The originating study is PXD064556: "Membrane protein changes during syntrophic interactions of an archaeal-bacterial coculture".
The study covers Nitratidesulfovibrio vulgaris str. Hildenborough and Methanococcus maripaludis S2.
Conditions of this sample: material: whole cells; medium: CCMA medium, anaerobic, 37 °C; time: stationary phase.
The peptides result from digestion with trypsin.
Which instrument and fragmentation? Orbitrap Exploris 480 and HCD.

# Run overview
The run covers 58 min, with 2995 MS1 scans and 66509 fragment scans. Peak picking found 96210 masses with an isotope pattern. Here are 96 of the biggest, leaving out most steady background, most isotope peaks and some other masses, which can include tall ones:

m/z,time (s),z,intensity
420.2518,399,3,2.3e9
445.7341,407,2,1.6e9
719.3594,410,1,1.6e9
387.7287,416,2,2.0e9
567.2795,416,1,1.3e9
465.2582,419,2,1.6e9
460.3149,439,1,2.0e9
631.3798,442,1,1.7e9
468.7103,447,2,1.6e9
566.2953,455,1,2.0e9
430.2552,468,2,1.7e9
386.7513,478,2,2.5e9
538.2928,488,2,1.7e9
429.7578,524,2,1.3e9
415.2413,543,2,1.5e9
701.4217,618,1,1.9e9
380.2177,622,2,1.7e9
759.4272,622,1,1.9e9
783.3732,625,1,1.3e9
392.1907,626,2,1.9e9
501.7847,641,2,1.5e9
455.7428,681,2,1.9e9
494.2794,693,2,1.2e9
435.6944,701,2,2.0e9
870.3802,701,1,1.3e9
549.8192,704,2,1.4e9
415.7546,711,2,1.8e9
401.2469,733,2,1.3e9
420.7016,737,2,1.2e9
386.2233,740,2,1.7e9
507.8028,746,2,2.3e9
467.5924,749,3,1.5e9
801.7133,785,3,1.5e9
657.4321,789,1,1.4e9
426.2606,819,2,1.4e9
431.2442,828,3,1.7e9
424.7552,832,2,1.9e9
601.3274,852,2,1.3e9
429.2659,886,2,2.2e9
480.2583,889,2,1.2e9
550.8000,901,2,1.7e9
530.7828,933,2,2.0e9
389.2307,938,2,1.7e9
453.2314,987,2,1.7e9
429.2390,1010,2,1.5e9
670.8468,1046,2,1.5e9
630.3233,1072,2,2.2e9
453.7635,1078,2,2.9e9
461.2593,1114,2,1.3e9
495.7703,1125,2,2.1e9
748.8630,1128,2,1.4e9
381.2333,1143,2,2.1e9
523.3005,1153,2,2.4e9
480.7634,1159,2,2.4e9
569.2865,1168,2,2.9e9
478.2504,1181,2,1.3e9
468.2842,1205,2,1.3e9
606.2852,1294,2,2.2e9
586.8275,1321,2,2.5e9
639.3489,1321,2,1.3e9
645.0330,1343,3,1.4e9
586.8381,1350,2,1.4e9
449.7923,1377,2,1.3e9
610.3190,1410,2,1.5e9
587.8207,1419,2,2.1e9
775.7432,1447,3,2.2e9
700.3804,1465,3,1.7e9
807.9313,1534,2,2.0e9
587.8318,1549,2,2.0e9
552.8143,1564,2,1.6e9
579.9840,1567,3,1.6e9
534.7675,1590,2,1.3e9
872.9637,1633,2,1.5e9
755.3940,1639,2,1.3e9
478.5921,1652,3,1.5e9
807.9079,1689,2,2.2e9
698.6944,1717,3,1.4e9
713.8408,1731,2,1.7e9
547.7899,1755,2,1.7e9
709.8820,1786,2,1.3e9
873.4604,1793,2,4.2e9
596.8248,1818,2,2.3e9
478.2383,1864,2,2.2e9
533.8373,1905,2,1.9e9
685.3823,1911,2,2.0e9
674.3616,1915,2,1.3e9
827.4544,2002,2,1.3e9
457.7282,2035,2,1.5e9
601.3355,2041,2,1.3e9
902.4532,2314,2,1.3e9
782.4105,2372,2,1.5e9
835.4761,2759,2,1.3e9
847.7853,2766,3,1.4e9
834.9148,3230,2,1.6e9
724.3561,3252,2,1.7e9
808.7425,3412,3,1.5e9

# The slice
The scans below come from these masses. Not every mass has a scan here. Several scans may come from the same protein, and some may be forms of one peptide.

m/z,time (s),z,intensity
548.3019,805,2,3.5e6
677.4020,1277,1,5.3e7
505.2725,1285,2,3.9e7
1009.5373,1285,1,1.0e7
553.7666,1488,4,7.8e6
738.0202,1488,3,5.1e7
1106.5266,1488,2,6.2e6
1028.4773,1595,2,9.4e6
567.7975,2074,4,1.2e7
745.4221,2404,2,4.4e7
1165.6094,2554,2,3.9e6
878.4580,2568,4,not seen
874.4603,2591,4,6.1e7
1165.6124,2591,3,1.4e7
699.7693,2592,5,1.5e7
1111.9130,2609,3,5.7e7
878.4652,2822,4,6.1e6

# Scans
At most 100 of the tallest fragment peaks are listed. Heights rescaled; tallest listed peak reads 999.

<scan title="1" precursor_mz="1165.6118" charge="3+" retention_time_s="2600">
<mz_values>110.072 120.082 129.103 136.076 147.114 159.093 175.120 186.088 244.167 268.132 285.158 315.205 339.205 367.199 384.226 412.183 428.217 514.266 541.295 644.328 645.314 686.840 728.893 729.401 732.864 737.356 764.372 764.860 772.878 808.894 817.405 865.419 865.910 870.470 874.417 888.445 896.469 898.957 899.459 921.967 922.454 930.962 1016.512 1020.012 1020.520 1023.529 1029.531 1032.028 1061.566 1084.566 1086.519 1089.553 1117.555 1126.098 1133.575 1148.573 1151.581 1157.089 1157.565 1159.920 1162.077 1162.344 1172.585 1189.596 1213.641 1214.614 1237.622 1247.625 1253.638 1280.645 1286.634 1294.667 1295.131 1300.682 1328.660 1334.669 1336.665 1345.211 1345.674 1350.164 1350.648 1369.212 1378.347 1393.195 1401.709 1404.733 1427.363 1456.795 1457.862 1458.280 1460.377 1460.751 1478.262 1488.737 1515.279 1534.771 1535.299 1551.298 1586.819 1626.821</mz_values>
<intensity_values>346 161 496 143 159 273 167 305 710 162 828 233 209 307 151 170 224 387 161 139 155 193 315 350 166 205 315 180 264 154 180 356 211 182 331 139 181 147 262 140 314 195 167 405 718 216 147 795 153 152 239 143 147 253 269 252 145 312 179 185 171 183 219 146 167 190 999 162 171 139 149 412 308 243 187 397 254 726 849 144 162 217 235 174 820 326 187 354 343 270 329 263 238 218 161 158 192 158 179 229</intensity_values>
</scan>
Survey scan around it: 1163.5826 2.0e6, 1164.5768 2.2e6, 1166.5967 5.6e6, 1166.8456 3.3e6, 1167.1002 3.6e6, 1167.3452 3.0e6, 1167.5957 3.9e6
Assigned peaks: y_1 at 147.114, y_2 at 244.167, y_3 at 315.205, y_13 at 1456.795, y_13^2+ at 728.893, y_19^2+ at 1084.566, b_5 at 428.217, b_6 at 541.295, b_9 at 896.469, b_12 at 1214.614, b_14^2+ at 732.864, b_17^2+ at 898.957, b_19^2+ at 1020.012, b_25^2+ at 1345.674, y_1-H2O at 129.103, y_10-NH3 at 1117.555, y_21-NH3^2+ at 1189.596, b_22-NH3^2+ at 1172.585, b_25-H2O^2+ at 1336.665, precursor-NH3^3+ at 1159.920, imm. H at 110.072, imm. F at 120.082, b_17^2+ M+1 at 899.459, b_19^2+ M+1 at 1020.520
Peptide call: AGDALLFAHGFNIHFGQIEPPKDVDVFMIAPK
Certainty: 0.90
Lower-ranked matches: none close

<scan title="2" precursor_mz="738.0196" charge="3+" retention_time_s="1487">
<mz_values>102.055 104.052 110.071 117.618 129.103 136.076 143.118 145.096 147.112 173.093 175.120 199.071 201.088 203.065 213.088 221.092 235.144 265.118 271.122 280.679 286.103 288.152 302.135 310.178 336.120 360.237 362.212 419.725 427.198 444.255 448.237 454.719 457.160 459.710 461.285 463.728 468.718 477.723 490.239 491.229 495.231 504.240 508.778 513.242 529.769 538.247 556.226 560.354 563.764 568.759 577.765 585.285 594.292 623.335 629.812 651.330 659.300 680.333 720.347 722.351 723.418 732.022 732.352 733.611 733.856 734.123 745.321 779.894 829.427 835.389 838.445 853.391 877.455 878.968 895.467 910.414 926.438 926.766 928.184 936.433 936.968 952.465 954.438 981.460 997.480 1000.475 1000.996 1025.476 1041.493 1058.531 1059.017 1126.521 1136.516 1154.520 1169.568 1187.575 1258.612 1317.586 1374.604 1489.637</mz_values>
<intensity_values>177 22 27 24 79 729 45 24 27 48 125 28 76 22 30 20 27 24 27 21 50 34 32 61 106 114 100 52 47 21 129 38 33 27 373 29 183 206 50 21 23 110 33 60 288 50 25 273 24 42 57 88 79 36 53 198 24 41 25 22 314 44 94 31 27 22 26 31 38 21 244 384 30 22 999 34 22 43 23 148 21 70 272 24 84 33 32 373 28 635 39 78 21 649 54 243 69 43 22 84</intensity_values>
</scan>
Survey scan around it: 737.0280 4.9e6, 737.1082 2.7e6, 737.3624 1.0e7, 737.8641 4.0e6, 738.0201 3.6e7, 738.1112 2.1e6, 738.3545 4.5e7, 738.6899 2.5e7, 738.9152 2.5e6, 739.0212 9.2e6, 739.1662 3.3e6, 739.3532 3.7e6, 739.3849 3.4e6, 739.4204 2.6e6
Assigned peaks: y_1 at 175.120, y_3 at 360.237, y_4 at 461.285, y_5 at 560.354, y_5^2+ at 280.679, y_6 at 723.418, y_6^2+ at 362.212, y_7 at 838.445, y_7^2+ at 419.725, y_8 at 895.467, y_8^2+ at 448.237, y_9 at 1058.531, y_9^2+ at 529.769, y_10 at 1187.575, y_10^2+ at 594.292, y_11 at 1258.612, y_11^2+ at 629.812, y_12^2+ at 680.333, b_2 at 288.152, b_4 at 538.247, b_5 at 651.330, b_7 at 853.391, b_7^2+ at 427.198, b_8 at 954.438, b_8^2+ at 477.723, b_9 at 1025.476, b_9^2+ at 513.242, b_10 at 1154.520, b_10^2+ at 577.765, b_11 at 1317.586, b_11^2+ at 659.300, b_12 at 1374.604, b_13 at 1489.637, b_13^2+ at 745.321, y_4-NH3 at 444.255, y_8-H2O at 877.455, y_10-H2O at 1169.568, y_10-H2O^2+ at 585.285, b_2-NH3 at 271.122, b_6-H2O at 720.347, b_7-H2O at 835.389, b_8-H2O at 936.433, b_8-H2O^2+ at 468.718, b_9-H2O^2+ at 504.240, b_10-H2O at 1136.516, b_10-H2O^2+ at 568.759, a_5 at 623.335, a_9 at 997.480, a_10 at 1126.521, precursor-H2O^3+ at 732.022, int(TA-CO) at 145.096, int(TA) at 173.093, int(AE) at 201.088, int(SD) at 203.065, int(YG) at 221.092, int(TAE) at 302.135, int(YGD) at 336.120, imm. E at 102.055, imm. M at 104.052, imm. Y at 136.076, precursor-H2O^3+ M+1 at 732.352
Peptide call: MRYSISDTAEYGDYVTGKR
Certainty: 0.99
Lower-ranked matches: none close

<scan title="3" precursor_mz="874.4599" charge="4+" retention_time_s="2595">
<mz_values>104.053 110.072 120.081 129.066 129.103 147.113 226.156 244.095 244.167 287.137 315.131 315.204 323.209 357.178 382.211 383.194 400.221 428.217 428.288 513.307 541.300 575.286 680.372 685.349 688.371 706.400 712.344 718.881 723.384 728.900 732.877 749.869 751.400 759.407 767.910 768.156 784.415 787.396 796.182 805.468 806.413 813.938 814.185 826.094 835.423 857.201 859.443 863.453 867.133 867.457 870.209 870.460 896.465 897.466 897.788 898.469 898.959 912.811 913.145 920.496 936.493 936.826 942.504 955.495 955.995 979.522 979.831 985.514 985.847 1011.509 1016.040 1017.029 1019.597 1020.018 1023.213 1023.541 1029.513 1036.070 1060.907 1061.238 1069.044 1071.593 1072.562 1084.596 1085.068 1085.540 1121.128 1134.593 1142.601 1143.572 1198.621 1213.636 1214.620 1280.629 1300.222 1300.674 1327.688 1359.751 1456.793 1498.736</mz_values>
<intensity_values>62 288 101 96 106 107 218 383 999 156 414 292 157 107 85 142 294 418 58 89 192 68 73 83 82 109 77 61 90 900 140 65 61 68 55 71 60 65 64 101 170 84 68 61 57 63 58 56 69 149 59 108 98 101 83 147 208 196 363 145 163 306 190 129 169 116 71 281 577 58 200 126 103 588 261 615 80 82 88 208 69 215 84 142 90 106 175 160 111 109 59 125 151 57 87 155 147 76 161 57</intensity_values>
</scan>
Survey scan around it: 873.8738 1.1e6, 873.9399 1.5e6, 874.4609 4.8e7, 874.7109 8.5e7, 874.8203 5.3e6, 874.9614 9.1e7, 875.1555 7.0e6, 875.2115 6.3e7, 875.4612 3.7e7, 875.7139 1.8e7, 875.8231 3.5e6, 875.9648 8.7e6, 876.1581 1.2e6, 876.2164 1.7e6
Same neutral mass as scan 1, at another charge and at about the same time. Shared peaks include scan 1's b_14^2+, b_17^2+, b_19^2+, y_1, y_2, y_3, y_13 and y_13^2+.
Assigned peaks: y_1 at 147.113, y_2 at 244.167, y_3 at 315.204, y_4 at 428.288, y_6 at 706.400, y_7 at 805.468, y_8 at 920.496, y_10 at 1134.593, y_12 at 1359.751, y_12^2+ at 680.372, y_13 at 1456.793, y_13^2+ at 728.900, y_17^2+ at 942.504, y_18^2+ at 1016.040, y_19^3+ at 723.384, y_24^3+ at 912.811, y_25^3+ at 936.493, y_26^3+ at 985.514, y_27^3+ at 1023.213, y_28^3+ at 1060.907, b_2 at 129.066, b_3 at 244.095, b_4 at 315.131, b_5 at 428.217, b_6 at 541.300, b_7 at 688.371, b_8 at 759.407, b_9 at 896.465, b_13 at 1327.688, b_14^2+ at 732.877, b_15^2+ at 806.413, b_17^2+ at 898.959, b_18^2+ at 955.495, b_19^2+ at 1020.018, b_23^3+ at 826.094, y_1-H2O at 129.103, y_2-H2O at 226.156, y_14-H2O^2+ at 784.415, b_19-NH3^2+ at 1011.509, a_4 at 287.137, a_5 at 400.221, a_6 at 513.307, precursor-NH3^4+ at 870.209, int(PPK) at 323.209, int(GDAL) at 357.178, imm. M at 104.053, imm. H at 110.072, imm. F at 120.081, precursor-NH3^4+ M+1 at 870.460, b_9 M+1 at 897.466, y_24^3+ M+1 at 913.145, y_25^3+ M+1 at 936.826, b_18^2+ M+1 at 955.995, y_26^3+ M+1 at 985.847, y_27^3+ M+1 at 1023.541, y_28^3+ M+1 at 1061.238
Peptide call: AGDALLFAHGFNIHFGQIEPPKDVDVFMIAPK
Certainty: 0.99
Lower-ranked matches: none close

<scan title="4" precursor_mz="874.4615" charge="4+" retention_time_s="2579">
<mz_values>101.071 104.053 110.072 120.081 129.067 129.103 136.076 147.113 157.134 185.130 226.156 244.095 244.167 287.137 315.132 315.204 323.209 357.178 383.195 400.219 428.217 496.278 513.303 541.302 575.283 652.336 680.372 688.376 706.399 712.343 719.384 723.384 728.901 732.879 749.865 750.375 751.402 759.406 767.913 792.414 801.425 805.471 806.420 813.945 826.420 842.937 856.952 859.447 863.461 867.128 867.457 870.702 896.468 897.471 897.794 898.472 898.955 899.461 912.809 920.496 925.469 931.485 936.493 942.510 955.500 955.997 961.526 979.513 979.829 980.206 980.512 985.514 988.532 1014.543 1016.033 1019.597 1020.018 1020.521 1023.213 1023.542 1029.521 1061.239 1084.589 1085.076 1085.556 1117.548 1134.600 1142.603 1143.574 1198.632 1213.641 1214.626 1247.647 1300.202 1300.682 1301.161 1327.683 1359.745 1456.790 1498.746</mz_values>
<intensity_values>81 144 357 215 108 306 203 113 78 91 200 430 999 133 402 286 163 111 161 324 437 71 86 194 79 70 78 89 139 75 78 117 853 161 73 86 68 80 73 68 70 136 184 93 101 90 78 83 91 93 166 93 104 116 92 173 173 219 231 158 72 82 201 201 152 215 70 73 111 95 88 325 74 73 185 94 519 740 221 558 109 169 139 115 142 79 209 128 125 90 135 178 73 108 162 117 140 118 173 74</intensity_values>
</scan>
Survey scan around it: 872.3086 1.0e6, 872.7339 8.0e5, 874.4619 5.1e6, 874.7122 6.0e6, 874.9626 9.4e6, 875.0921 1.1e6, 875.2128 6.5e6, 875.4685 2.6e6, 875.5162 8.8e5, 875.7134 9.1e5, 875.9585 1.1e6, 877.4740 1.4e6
The same neutral mass as scan 1, in a different charge state and at about the same time. Recurring here: scan 1's b_14^2+, b_17^2+, b_19^2+, y_1, y_2, y_3, y_13 and y_13^2+.
Assigned peaks: y_1 at 147.113, y_2 at 244.167, y_3 at 315.204, y_6 at 706.399, y_7 at 805.471, y_8 at 920.496, y_10 at 1134.600, y_12 at 1359.745, y_12^2+ at 680.372, y_13 at 1456.790, y_13^2+ at 728.901, y_17^2+ at 942.510, y_18^2+ at 1016.033, y_19^3+ at 723.384, y_23^2+ at 1300.202, y_23^3+ at 867.128, y_24^3+ at 912.809, y_25^3+ at 936.493, y_26^3+ at 985.514, y_27^3+ at 1023.213, y_29^3+ at 1084.589, b_2 at 129.067, b_3 at 244.095, b_4 at 315.132, b_5 at 428.217, b_6 at 541.302, b_7 at 688.376, b_8 at 759.406, b_9 at 896.468, b_12 at 1214.626, b_13 at 1327.683, b_14^2+ at 732.879, b_15^2+ at 806.420, b_17^2+ at 898.955, b_18^2+ at 955.500, b_19^2+ at 1020.018, b_25^3+ at 897.471, b_27^3+ at 979.513, y_1-H2O at 129.103, y_2-H2O at 226.156, y_10-NH3 at 1117.548, b_16-NH3^2+ at 826.420, a_2 at 101.071, a_4 at 287.137, a_6 at 513.303, int(AL-CO) at 157.134, int(AL) at 185.130, int(PPK) at 323.209, int(GDAL) at 357.178, int(PPKDVD) at 652.336, imm. M at 104.053, imm. H at 110.072, imm. F at 120.081, y_23^3+ M+1 at 867.457, b_17^2+ M+1 at 899.461, b_18^2+ M+1 at 955.997, b_19^2+ M+1 at 1020.521, y_27^3+ M+1 at 1023.542
Peptide call: AGDALLFAHGFNIHFGQIEPPKDVDVFMIAPK
Certainty: 0.99
Lower-ranked matches: none close

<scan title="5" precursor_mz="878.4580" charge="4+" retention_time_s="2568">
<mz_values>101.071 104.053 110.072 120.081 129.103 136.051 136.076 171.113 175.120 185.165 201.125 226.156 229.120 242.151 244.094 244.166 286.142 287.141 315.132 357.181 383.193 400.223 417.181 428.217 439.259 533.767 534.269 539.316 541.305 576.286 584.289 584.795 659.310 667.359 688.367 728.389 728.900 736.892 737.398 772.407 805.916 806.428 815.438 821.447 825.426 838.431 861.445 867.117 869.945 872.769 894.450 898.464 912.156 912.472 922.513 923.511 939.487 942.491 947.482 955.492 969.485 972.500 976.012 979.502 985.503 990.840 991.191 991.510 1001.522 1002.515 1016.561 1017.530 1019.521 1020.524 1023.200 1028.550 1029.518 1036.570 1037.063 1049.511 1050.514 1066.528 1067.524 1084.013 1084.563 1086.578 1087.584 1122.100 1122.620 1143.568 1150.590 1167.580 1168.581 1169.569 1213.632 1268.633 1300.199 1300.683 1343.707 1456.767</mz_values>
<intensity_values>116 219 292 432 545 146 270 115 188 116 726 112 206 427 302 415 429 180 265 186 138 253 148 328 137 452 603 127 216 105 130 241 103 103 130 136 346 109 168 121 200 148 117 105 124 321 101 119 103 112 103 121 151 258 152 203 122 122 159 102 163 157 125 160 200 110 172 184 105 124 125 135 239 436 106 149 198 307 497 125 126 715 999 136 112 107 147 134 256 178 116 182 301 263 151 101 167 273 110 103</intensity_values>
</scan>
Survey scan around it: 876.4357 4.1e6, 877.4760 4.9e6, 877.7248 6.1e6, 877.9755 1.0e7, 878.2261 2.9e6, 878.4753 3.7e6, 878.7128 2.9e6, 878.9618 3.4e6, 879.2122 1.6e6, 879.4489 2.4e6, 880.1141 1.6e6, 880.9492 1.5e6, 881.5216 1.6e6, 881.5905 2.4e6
Relative to scan 4, this peptide measures about 15.99 Da heavier. The peaks in common include that scan's b_3, b_4, b_5, b_6, b_7, b_18^2+, b_27^3+ and y_2. Shifted by that mass, divided by the ion's charge: scan 4's y_10 to 1150.590, y_13^2+ to 736.892, y_26^3+ to 990.840, y_27^3+ to 1028.550.
Assigned peaks: y_2 at 244.166, y_10 at 1150.590, y_13^2+ at 736.892, y_26^3+ at 990.840, y_27^3+ at 1028.550, b_3 at 244.094, b_4 at 315.132, b_5 at 428.217, b_6 at 541.305, b_7 at 688.367, b_18^2+ at 955.492, b_27^3+ at 979.502, y_1-H2O at 129.103, y_2-H2O at 226.156, y_13-NH3^2+ at 728.389, a_2 at 101.071, a_5 at 400.223, imm. M at 104.053, imm. H at 110.072, imm. F at 120.081, y_13^2+ M+1 at 737.398
Peptide call: AGDALLFAHGFNIHFGQIEPPKDVDVFM(+15.99)IAPK
Certainty: 0.85
Lower-ranked matches: something unlisted - 0.15
Probable co-eluting peptide: DIGMLELAEKAGIKYPLIDVAVTPMGNGAGHAVR, 4+, precursor 877.47. Ions: y_1 at 175.120, b_2 at 229.120, b_3 at 286.142, b_4 at 417.181, b_6 at 659.310, y_9 at 838.431, y_11 at 1066.528, y_12 at 1167.580

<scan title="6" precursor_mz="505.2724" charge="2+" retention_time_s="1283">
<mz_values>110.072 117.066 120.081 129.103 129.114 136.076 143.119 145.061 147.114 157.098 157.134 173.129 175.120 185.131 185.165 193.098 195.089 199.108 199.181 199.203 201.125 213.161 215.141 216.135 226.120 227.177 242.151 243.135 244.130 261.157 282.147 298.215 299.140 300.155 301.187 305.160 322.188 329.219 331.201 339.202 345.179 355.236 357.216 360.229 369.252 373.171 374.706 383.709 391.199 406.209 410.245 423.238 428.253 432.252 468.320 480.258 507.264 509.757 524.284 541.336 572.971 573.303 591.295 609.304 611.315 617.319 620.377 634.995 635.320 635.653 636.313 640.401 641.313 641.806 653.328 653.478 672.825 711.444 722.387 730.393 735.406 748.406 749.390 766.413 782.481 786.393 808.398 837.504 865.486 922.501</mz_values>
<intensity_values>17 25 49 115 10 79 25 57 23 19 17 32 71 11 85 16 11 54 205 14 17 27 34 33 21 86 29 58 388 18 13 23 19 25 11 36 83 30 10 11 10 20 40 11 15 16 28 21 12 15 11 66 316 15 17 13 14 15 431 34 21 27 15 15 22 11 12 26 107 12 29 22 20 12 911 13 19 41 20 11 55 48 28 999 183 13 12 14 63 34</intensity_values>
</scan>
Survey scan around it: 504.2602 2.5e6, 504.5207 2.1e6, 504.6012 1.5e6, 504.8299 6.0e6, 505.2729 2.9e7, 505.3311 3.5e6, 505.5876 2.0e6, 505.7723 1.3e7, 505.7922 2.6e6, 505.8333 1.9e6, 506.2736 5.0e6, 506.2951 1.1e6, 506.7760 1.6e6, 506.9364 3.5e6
Assigned peaks: y_1 at 175.120, y_2 at 322.188, y_3 at 423.238, y_4 at 524.284, y_5 at 653.328, y_6 at 766.413, y_6^2+ at 383.709, y_7 at 865.486, y_8 at 922.501, b_2 at 145.061, b_3 at 244.130, b_4 at 357.216, y_2-NH3 at 305.160, y_3-NH3 at 406.209, y_4-NH3 at 507.264, y_5-H2O at 635.320, y_6-H2O at 748.406, y_6-NH3 at 749.390, y_6-H2O^2+ at 374.706, b_3-H2O at 226.120, b_4-H2O at 339.202, a_2 at 117.066, a_3 at 216.135, a_4 at 329.219, int(GV-CO) at 129.103, int(GV) at 157.098, int(VI-CO) at 185.165, int(VI) at 213.161, int(IE-CO) at 215.141, int(IE) at 243.135, imm. F at 120.081, imm. R at 129.114
Peptide call: SGVIETTFR
Certainty: 0.99
Lower-ranked matches: none close
Probable co-eluting peptide: IIAAVIPPSK, 2+, precursor 504.83. Ions: y_1 at 147.114, b_2 at 227.177, b_3 at 298.215, y_3 at 331.201, b_4 at 369.252, y_4 at 428.253, b_5 at 468.320, y_5 at 541.336, y_7 at 711.444, y_8 at 782.481

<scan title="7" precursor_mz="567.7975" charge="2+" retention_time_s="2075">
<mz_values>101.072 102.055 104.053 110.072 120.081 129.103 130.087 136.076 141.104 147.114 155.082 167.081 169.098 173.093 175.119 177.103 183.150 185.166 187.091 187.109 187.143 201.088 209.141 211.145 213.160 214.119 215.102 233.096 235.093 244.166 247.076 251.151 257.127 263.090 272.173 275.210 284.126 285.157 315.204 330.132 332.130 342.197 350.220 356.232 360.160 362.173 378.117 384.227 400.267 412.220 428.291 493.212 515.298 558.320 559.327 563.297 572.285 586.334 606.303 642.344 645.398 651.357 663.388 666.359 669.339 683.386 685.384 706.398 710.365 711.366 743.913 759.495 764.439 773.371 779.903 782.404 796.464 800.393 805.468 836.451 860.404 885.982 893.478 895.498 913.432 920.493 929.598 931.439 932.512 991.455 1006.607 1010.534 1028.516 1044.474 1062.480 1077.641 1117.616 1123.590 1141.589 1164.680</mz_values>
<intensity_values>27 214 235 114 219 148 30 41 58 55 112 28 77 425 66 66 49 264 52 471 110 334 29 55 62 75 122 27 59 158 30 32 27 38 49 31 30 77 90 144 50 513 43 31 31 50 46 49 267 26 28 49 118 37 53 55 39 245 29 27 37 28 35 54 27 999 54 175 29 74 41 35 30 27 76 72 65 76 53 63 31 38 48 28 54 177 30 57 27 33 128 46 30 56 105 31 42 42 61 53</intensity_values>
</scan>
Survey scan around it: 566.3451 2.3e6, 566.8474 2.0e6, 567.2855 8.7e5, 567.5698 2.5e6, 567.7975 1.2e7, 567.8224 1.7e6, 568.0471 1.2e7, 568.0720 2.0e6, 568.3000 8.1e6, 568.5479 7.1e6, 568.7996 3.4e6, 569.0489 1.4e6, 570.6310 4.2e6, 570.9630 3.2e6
Relative to scan 3, the neutral mass is about 2360.23 Da lighter. Recurring here: that scan's y_1, y_2, y_3, y_4, y_6, y_7 and y_8.
Assigned peaks: y_1 at 147.114, y_2 at 244.166, y_3 at 315.204, y_4 at 428.291, y_5 at 559.327, y_6 at 706.398, y_7 at 805.468, y_8 at 920.493, b_2 at 215.102, b_3 at 330.132, y_1-H2O at 129.103, y_1-NH3 at 130.087, a_2 at 187.109, int(DVF) at 362.173, int(DVFM) at 493.212, imm. M at 104.053, imm. F at 120.081
Peptide call: DVDVFMIAPK
Certainty: 0.99
Lower-ranked matches: none close
Probable co-eluting peptide: AEMMDLLYHSAPLLPADKPR, 4+, precursor 567.80. Ions: y_1 at 175.119, b_2 at 201.088, y_2 at 272.173, b_3 at 332.130, y_3 at 400.267, y_4 at 515.298, y_5 at 586.334, y_6 at 683.386, y_9 at 1006.607, y_10 at 1077.641, y_11 at 1164.680

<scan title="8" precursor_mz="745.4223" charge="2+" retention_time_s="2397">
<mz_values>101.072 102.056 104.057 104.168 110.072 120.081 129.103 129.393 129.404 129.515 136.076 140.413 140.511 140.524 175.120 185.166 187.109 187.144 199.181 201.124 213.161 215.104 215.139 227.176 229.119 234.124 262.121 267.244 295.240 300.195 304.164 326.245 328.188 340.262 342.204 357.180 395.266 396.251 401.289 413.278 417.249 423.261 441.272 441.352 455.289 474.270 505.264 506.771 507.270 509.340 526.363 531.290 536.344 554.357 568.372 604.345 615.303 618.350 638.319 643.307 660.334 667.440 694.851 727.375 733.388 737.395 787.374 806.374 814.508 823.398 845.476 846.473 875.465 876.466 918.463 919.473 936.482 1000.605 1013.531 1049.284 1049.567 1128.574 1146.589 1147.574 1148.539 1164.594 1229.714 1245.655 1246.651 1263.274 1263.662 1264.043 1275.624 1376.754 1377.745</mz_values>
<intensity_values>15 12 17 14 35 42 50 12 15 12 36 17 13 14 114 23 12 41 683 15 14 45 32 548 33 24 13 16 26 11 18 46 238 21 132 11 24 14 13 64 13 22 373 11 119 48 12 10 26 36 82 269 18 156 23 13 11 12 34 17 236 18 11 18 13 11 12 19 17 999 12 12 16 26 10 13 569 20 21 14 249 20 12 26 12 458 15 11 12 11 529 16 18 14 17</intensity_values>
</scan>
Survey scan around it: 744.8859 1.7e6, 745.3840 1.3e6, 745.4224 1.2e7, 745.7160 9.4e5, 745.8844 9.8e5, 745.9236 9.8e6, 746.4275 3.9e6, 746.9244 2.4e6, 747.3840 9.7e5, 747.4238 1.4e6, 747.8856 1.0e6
Assigned peaks: y_1 at 175.120, y_2 at 304.164, y_3 at 417.249, y_4 at 474.270, y_5 at 531.290, y_6 at 660.334, y_7 at 823.398, y_8 at 936.482, y_9 at 1049.567, y_10 at 1164.594, y_11 at 1263.662, y_12 at 1376.754, b_2 at 227.176, b_3 at 326.245, b_4 at 441.272, b_5 at 554.357, b_6 at 667.440, y_6-NH3 at 643.307, y_7-NH3 at 806.374, y_10-H2O at 1146.589, y_10-NH3 at 1147.574, y_11-H2O at 1245.655, b_4-H2O at 423.261, b_5-H2O at 536.344, a_2 at 199.181, a_4 at 413.278, a_5 at 526.363, int(IV-CO) at 185.166, int(VD-CO) at 187.109, int(DL-CO) at 201.124, int(IV) at 213.161, int(VD) at 215.104, int(DL) at 229.119, int(IVD) at 328.188, int(DLI) at 342.204, int(EGGL) at 357.180, imm. E at 102.056, imm. Y at 136.076, y_11-H2O M+1 at 1246.651
Peptide call: LIVDLIYEGGLER
Certainty: 0.99
Lower-ranked matches: none close

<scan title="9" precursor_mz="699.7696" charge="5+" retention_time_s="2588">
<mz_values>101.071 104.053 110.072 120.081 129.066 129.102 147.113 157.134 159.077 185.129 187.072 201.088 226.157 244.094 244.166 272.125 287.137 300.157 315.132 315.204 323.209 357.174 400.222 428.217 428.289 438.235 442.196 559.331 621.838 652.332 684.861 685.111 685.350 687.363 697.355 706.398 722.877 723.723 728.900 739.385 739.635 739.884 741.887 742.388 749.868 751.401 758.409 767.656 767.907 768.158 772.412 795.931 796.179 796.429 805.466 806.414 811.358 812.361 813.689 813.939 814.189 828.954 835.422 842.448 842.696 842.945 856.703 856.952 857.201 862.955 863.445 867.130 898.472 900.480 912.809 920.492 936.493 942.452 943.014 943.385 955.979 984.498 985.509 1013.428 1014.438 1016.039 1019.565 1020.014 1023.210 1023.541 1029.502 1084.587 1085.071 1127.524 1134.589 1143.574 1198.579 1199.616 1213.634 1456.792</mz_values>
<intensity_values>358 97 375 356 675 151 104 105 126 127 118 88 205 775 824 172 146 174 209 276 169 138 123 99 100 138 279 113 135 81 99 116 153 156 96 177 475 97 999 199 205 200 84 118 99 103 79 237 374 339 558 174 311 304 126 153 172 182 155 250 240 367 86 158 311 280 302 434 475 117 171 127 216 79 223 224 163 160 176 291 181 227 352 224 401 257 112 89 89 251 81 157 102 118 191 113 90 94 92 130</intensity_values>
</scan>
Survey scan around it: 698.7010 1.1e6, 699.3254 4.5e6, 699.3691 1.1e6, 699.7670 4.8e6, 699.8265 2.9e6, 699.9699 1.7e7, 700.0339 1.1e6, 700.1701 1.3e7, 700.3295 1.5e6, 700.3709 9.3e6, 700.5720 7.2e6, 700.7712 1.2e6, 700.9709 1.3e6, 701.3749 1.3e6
Same neutral mass as scan 3, at another charge and at about the same time. Recurring here: that scan's y_10, y_13, y_13^2+, y_18^2+, y_24^3+, y_25^3+, y_26^3+ and y_27^3+.
Assigned peaks: y_1 at 147.113, y_2 at 244.166, y_3 at 315.204, y_4 at 428.289, y_5 at 559.331, y_6 at 706.398, y_7 at 805.466, y_8 at 920.492, y_9 at 1019.565, y_10 at 1134.589, y_13 at 1456.792, y_13^2+ at 728.900, y_18^2+ at 1016.039, y_23^3+ at 867.130, y_24^3+ at 912.809, y_25^3+ at 936.493, y_26^3+ at 985.509, y_27^3+ at 1023.210, y_29^3+ at 1084.587, b_2 at 129.066, b_3 at 244.094, b_4 at 315.132, b_5 at 428.217, b_15^2+ at 806.414, b_19^2+ at 1020.014, y_1-H2O at 129.102, y_2-H2O at 226.157, a_2 at 101.071, a_4 at 287.137, a_5 at 400.222, int(DAL) at 300.157, int(PPK) at 323.209, int(PPKD) at 438.235, int(PPKDVD) at 652.332, imm. M at 104.053, imm. H at 110.072, imm. F at 120.081, y_27^3+ M+1 at 1023.541
Peptide call: AGDALLFAHGFNIHFGQIEPPKDVDVFMIAPK
Certainty: 0.99
Lower-ranked matches: none close

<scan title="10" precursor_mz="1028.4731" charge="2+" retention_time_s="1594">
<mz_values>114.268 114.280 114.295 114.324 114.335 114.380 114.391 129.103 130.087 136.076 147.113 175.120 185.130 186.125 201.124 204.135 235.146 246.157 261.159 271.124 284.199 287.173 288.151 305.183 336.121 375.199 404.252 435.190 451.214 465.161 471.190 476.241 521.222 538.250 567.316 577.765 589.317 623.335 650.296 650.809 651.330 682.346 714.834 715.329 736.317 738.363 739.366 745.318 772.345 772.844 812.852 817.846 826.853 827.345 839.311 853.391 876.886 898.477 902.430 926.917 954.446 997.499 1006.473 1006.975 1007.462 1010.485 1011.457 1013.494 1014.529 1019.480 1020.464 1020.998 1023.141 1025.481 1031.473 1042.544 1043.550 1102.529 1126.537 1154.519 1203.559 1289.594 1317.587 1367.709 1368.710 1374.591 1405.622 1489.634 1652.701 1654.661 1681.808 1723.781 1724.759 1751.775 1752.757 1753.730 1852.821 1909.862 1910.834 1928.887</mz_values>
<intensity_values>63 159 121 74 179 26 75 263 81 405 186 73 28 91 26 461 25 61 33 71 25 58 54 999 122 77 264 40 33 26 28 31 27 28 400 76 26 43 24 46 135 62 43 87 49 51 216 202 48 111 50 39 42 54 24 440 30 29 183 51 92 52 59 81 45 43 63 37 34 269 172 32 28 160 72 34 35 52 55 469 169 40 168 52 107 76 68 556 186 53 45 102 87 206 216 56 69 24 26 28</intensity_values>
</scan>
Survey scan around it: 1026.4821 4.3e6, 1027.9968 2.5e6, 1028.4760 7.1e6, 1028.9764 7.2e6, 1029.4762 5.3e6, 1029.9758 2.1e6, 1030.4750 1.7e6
Compared with scan 2, the neutral mass is about 156.11 Da lighter. The peaks in common include scan 2's b_7, b_8, b_9, b_10, b_10^2+, b_11, b_13 and b_13^2+. Shifted by that mass: that scan's y_3 to 204.135 (y_2 here), y_4 to 305.183 (y_3 here), y_5 to 404.252 (y_4 here), y_6 to 567.316 (y_5 here), y_7 to 682.346 (y_6 here).
Assigned peaks: y_1 at 147.113, y_2 at 204.135, y_3 at 305.183, y_4 at 404.252, y_5 at 567.316, y_6 at 682.346, y_7 at 739.366, y_8 at 902.430, y_9 at 1031.473, y_11 at 1203.559, y_13 at 1405.622, b_2 at 288.151, b_3 at 451.214, b_4 at 538.250, b_5 at 651.330, b_6 at 738.363, b_7 at 853.391, b_8 at 954.446, b_9 at 1025.481, b_10 at 1154.519, b_10^2+ at 577.765, b_11 at 1317.587, b_13 at 1489.634, b_13^2+ at 745.318, b_14 at 1652.701, b_14^2+ at 826.853, b_15 at 1751.775, b_16 at 1852.821, b_16^2+ at 926.917, y_1-H2O at 129.103, y_1-NH3 at 130.087, y_2-H2O at 186.125, y_3-H2O at 287.173, b_2-NH3 at 271.124, b_4-NH3 at 521.222, b_9-H2O at 1007.462, b_11-H2O^2+ at 650.296, b_13-H2O^2+ at 736.317, b_14-H2O^2+ at 817.846, a_5 at 623.335, a_11 at 1289.594, a_15 at 1723.781, int(SI) at 201.124, int(YGD) at 336.121, int(GDYV) at 435.190, int(EYGD) at 465.161, imm. Y at 136.076
Peptide call: MRYSISDTAEYGDYVTGK
Certainty: 0.99
Lower-ranked matches: none close

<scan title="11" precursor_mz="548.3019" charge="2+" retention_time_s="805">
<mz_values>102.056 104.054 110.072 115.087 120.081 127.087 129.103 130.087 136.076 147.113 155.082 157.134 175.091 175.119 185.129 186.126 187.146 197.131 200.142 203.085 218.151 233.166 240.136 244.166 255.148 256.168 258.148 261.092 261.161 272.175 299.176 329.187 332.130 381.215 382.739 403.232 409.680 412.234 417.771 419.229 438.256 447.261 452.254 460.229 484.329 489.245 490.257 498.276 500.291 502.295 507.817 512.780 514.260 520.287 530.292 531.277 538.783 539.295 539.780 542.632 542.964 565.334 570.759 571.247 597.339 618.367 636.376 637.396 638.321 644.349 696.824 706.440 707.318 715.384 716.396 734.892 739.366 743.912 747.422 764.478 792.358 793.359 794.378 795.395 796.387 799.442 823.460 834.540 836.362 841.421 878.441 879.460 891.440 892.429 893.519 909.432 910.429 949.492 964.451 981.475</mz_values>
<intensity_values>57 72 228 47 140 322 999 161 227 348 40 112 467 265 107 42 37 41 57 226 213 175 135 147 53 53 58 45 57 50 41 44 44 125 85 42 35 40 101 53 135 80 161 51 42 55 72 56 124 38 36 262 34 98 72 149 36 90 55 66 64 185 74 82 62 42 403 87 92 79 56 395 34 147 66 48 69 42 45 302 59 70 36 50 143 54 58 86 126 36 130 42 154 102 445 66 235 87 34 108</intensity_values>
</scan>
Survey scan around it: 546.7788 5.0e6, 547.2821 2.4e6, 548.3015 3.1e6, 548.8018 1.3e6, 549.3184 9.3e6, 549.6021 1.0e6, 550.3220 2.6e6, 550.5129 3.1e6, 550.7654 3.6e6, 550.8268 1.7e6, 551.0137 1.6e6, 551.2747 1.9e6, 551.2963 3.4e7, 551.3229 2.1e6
Assigned peaks: y_1 at 147.113, y_2 at 218.151, y_3 at 381.215, y_4 at 452.254, y_5 at 565.334, y_6 at 636.376, y_7 at 764.478, y_7^2+ at 382.739, y_8 at 893.519, y_8^2+ at 447.261, y_9^2+ at 512.780, b_2 at 203.085, b_3 at 332.130, b_4 at 460.229, b_6 at 644.349, b_7 at 715.384, b_8 at 878.441, b_9 at 949.492, y_1-H2O at 129.103, y_1-NH3 at 130.087, y_2-H2O at 200.142, y_8-H2O^2+ at 438.256, a_2 at 175.091, precursor-H2O^2+ at 539.295, precursor-NH3^2+ at 539.780, int(ALA) at 256.168, int(EKA) at 329.187, int(ALAY) at 419.229, imm. E at 102.056, imm. M at 104.054, imm. Y at 136.076
Peptide call: AMEKALAYAK
Certainty: 0.99
Lower-ranked matches: none close

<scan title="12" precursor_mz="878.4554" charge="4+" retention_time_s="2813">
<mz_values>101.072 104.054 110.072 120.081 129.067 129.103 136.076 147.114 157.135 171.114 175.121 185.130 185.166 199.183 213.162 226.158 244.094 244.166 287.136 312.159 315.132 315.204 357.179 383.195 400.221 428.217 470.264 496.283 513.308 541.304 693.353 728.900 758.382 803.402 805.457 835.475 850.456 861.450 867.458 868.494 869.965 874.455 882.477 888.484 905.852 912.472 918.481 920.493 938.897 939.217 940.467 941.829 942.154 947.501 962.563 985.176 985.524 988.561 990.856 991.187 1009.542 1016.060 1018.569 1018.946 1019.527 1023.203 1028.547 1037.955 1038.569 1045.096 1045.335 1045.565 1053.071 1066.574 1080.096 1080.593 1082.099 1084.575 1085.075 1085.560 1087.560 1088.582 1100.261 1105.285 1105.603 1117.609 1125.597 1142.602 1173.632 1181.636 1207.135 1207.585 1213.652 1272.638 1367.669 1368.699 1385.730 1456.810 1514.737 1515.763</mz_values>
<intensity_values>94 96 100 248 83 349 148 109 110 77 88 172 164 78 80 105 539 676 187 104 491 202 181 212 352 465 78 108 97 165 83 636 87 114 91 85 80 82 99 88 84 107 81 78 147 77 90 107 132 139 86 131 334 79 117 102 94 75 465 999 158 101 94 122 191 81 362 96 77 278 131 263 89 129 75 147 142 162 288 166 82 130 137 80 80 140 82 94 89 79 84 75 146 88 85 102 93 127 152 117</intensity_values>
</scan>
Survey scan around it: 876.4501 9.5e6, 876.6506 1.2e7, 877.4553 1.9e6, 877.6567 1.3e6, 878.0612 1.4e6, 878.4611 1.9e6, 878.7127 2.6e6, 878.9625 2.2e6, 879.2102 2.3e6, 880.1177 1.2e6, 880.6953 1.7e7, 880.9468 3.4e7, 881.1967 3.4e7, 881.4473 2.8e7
The same precursor as scan 5, but 4 min later. A modification may sit on another residue here, which would move the fragments between the two sites. Shared peaks include scan 5's b_3, b_4, b_5, b_6, y_2, y_26^3+ and y_27^3+.
Assigned peaks: y_1 at 147.114, y_2 at 244.166, y_3 at 315.204, y_7 at 805.457, y_8 at 920.493, y_13 at 1456.810, y_13^2+ at 728.900, y_18^2+ at 1016.060, y_19^2+ at 1084.575, y_25^3+ at 941.829, y_26^3+ at 990.856, y_27^3+ at 1028.547, b_2 at 129.067, b_3 at 244.094, b_4 at 315.132, b_5 at 428.217, b_6 at 541.304, b_9 at 912.472, y_1-H2O at 129.103, y_2-H2O at 226.158, y_24-H2O^2+ at 1367.669, a_2 at 101.072, a_4 at 287.136, a_5 at 400.221, a_6 at 513.308, int(GDAL) at 357.179, imm. M at 104.054, imm. H at 110.072, imm. F at 120.081, y_26^3+ M+1 at 991.187, y_19^2+ M+1 at 1085.075
Peptide call: AGDALLFAH(+15.99)GFNIHFGQIEPPKDVDVFMIAPK
Certainty: 0.85
Lower-ranked matches: something unlisted - 0.15

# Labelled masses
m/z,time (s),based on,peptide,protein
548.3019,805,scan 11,AMEKALAYAK,ilvC
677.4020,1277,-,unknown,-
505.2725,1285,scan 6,SGVIETTFR,ilvC
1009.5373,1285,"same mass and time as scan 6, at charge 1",SGVIETTFR,ilvC
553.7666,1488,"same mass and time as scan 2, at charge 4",MRYSISDTAEYGDYVTGKR,ilvC
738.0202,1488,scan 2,MRYSISDTAEYGDYVTGKR,ilvC
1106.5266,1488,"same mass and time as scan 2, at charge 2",MRYSISDTAEYGDYVTGKR,ilvC
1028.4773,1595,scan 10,MRYSISDTAEYGDYVTGK,ilvC
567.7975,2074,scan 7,DVDVFMIAPK,ilvC
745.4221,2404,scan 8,LIVDLIYEGGLER,ilvC
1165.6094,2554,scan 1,AGDALLFAHGFNIHFGQIEPPKDVDVFMIAPK,ilvC
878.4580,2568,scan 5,AGDALLFAHGFNIHFGQIEPPKDVDVFM(+15.99)IAPK,ilvC
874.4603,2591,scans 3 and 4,AGDALLFAHGFNIHFGQIEPPKDVDVFMIAPK,ilvC
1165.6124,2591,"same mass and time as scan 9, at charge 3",AGDALLFAHGFNIHFGQIEPPKDVDVFMIAPK,ilvC
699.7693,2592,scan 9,AGDALLFAHGFNIHFGQIEPPKDVDVFMIAPK,ilvC
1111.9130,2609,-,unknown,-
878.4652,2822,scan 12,AGDALLFAH(+15.99)GFNIHFGQIEPPKDVDVFMIAPK,ilvC

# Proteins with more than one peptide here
- Scans 1, 2, 3, 4, 5, 6, 7, 8, 9, 10, 11 and 12: 7 peptides of Ketol-acid reductoisomerase (NADP(+)) (ilvC, Q72CA6, Nitratidesulfovibrio vulgaris). These scans cover residues 99-130, 160-169, 176-184 and 233-264 of its 331 residues.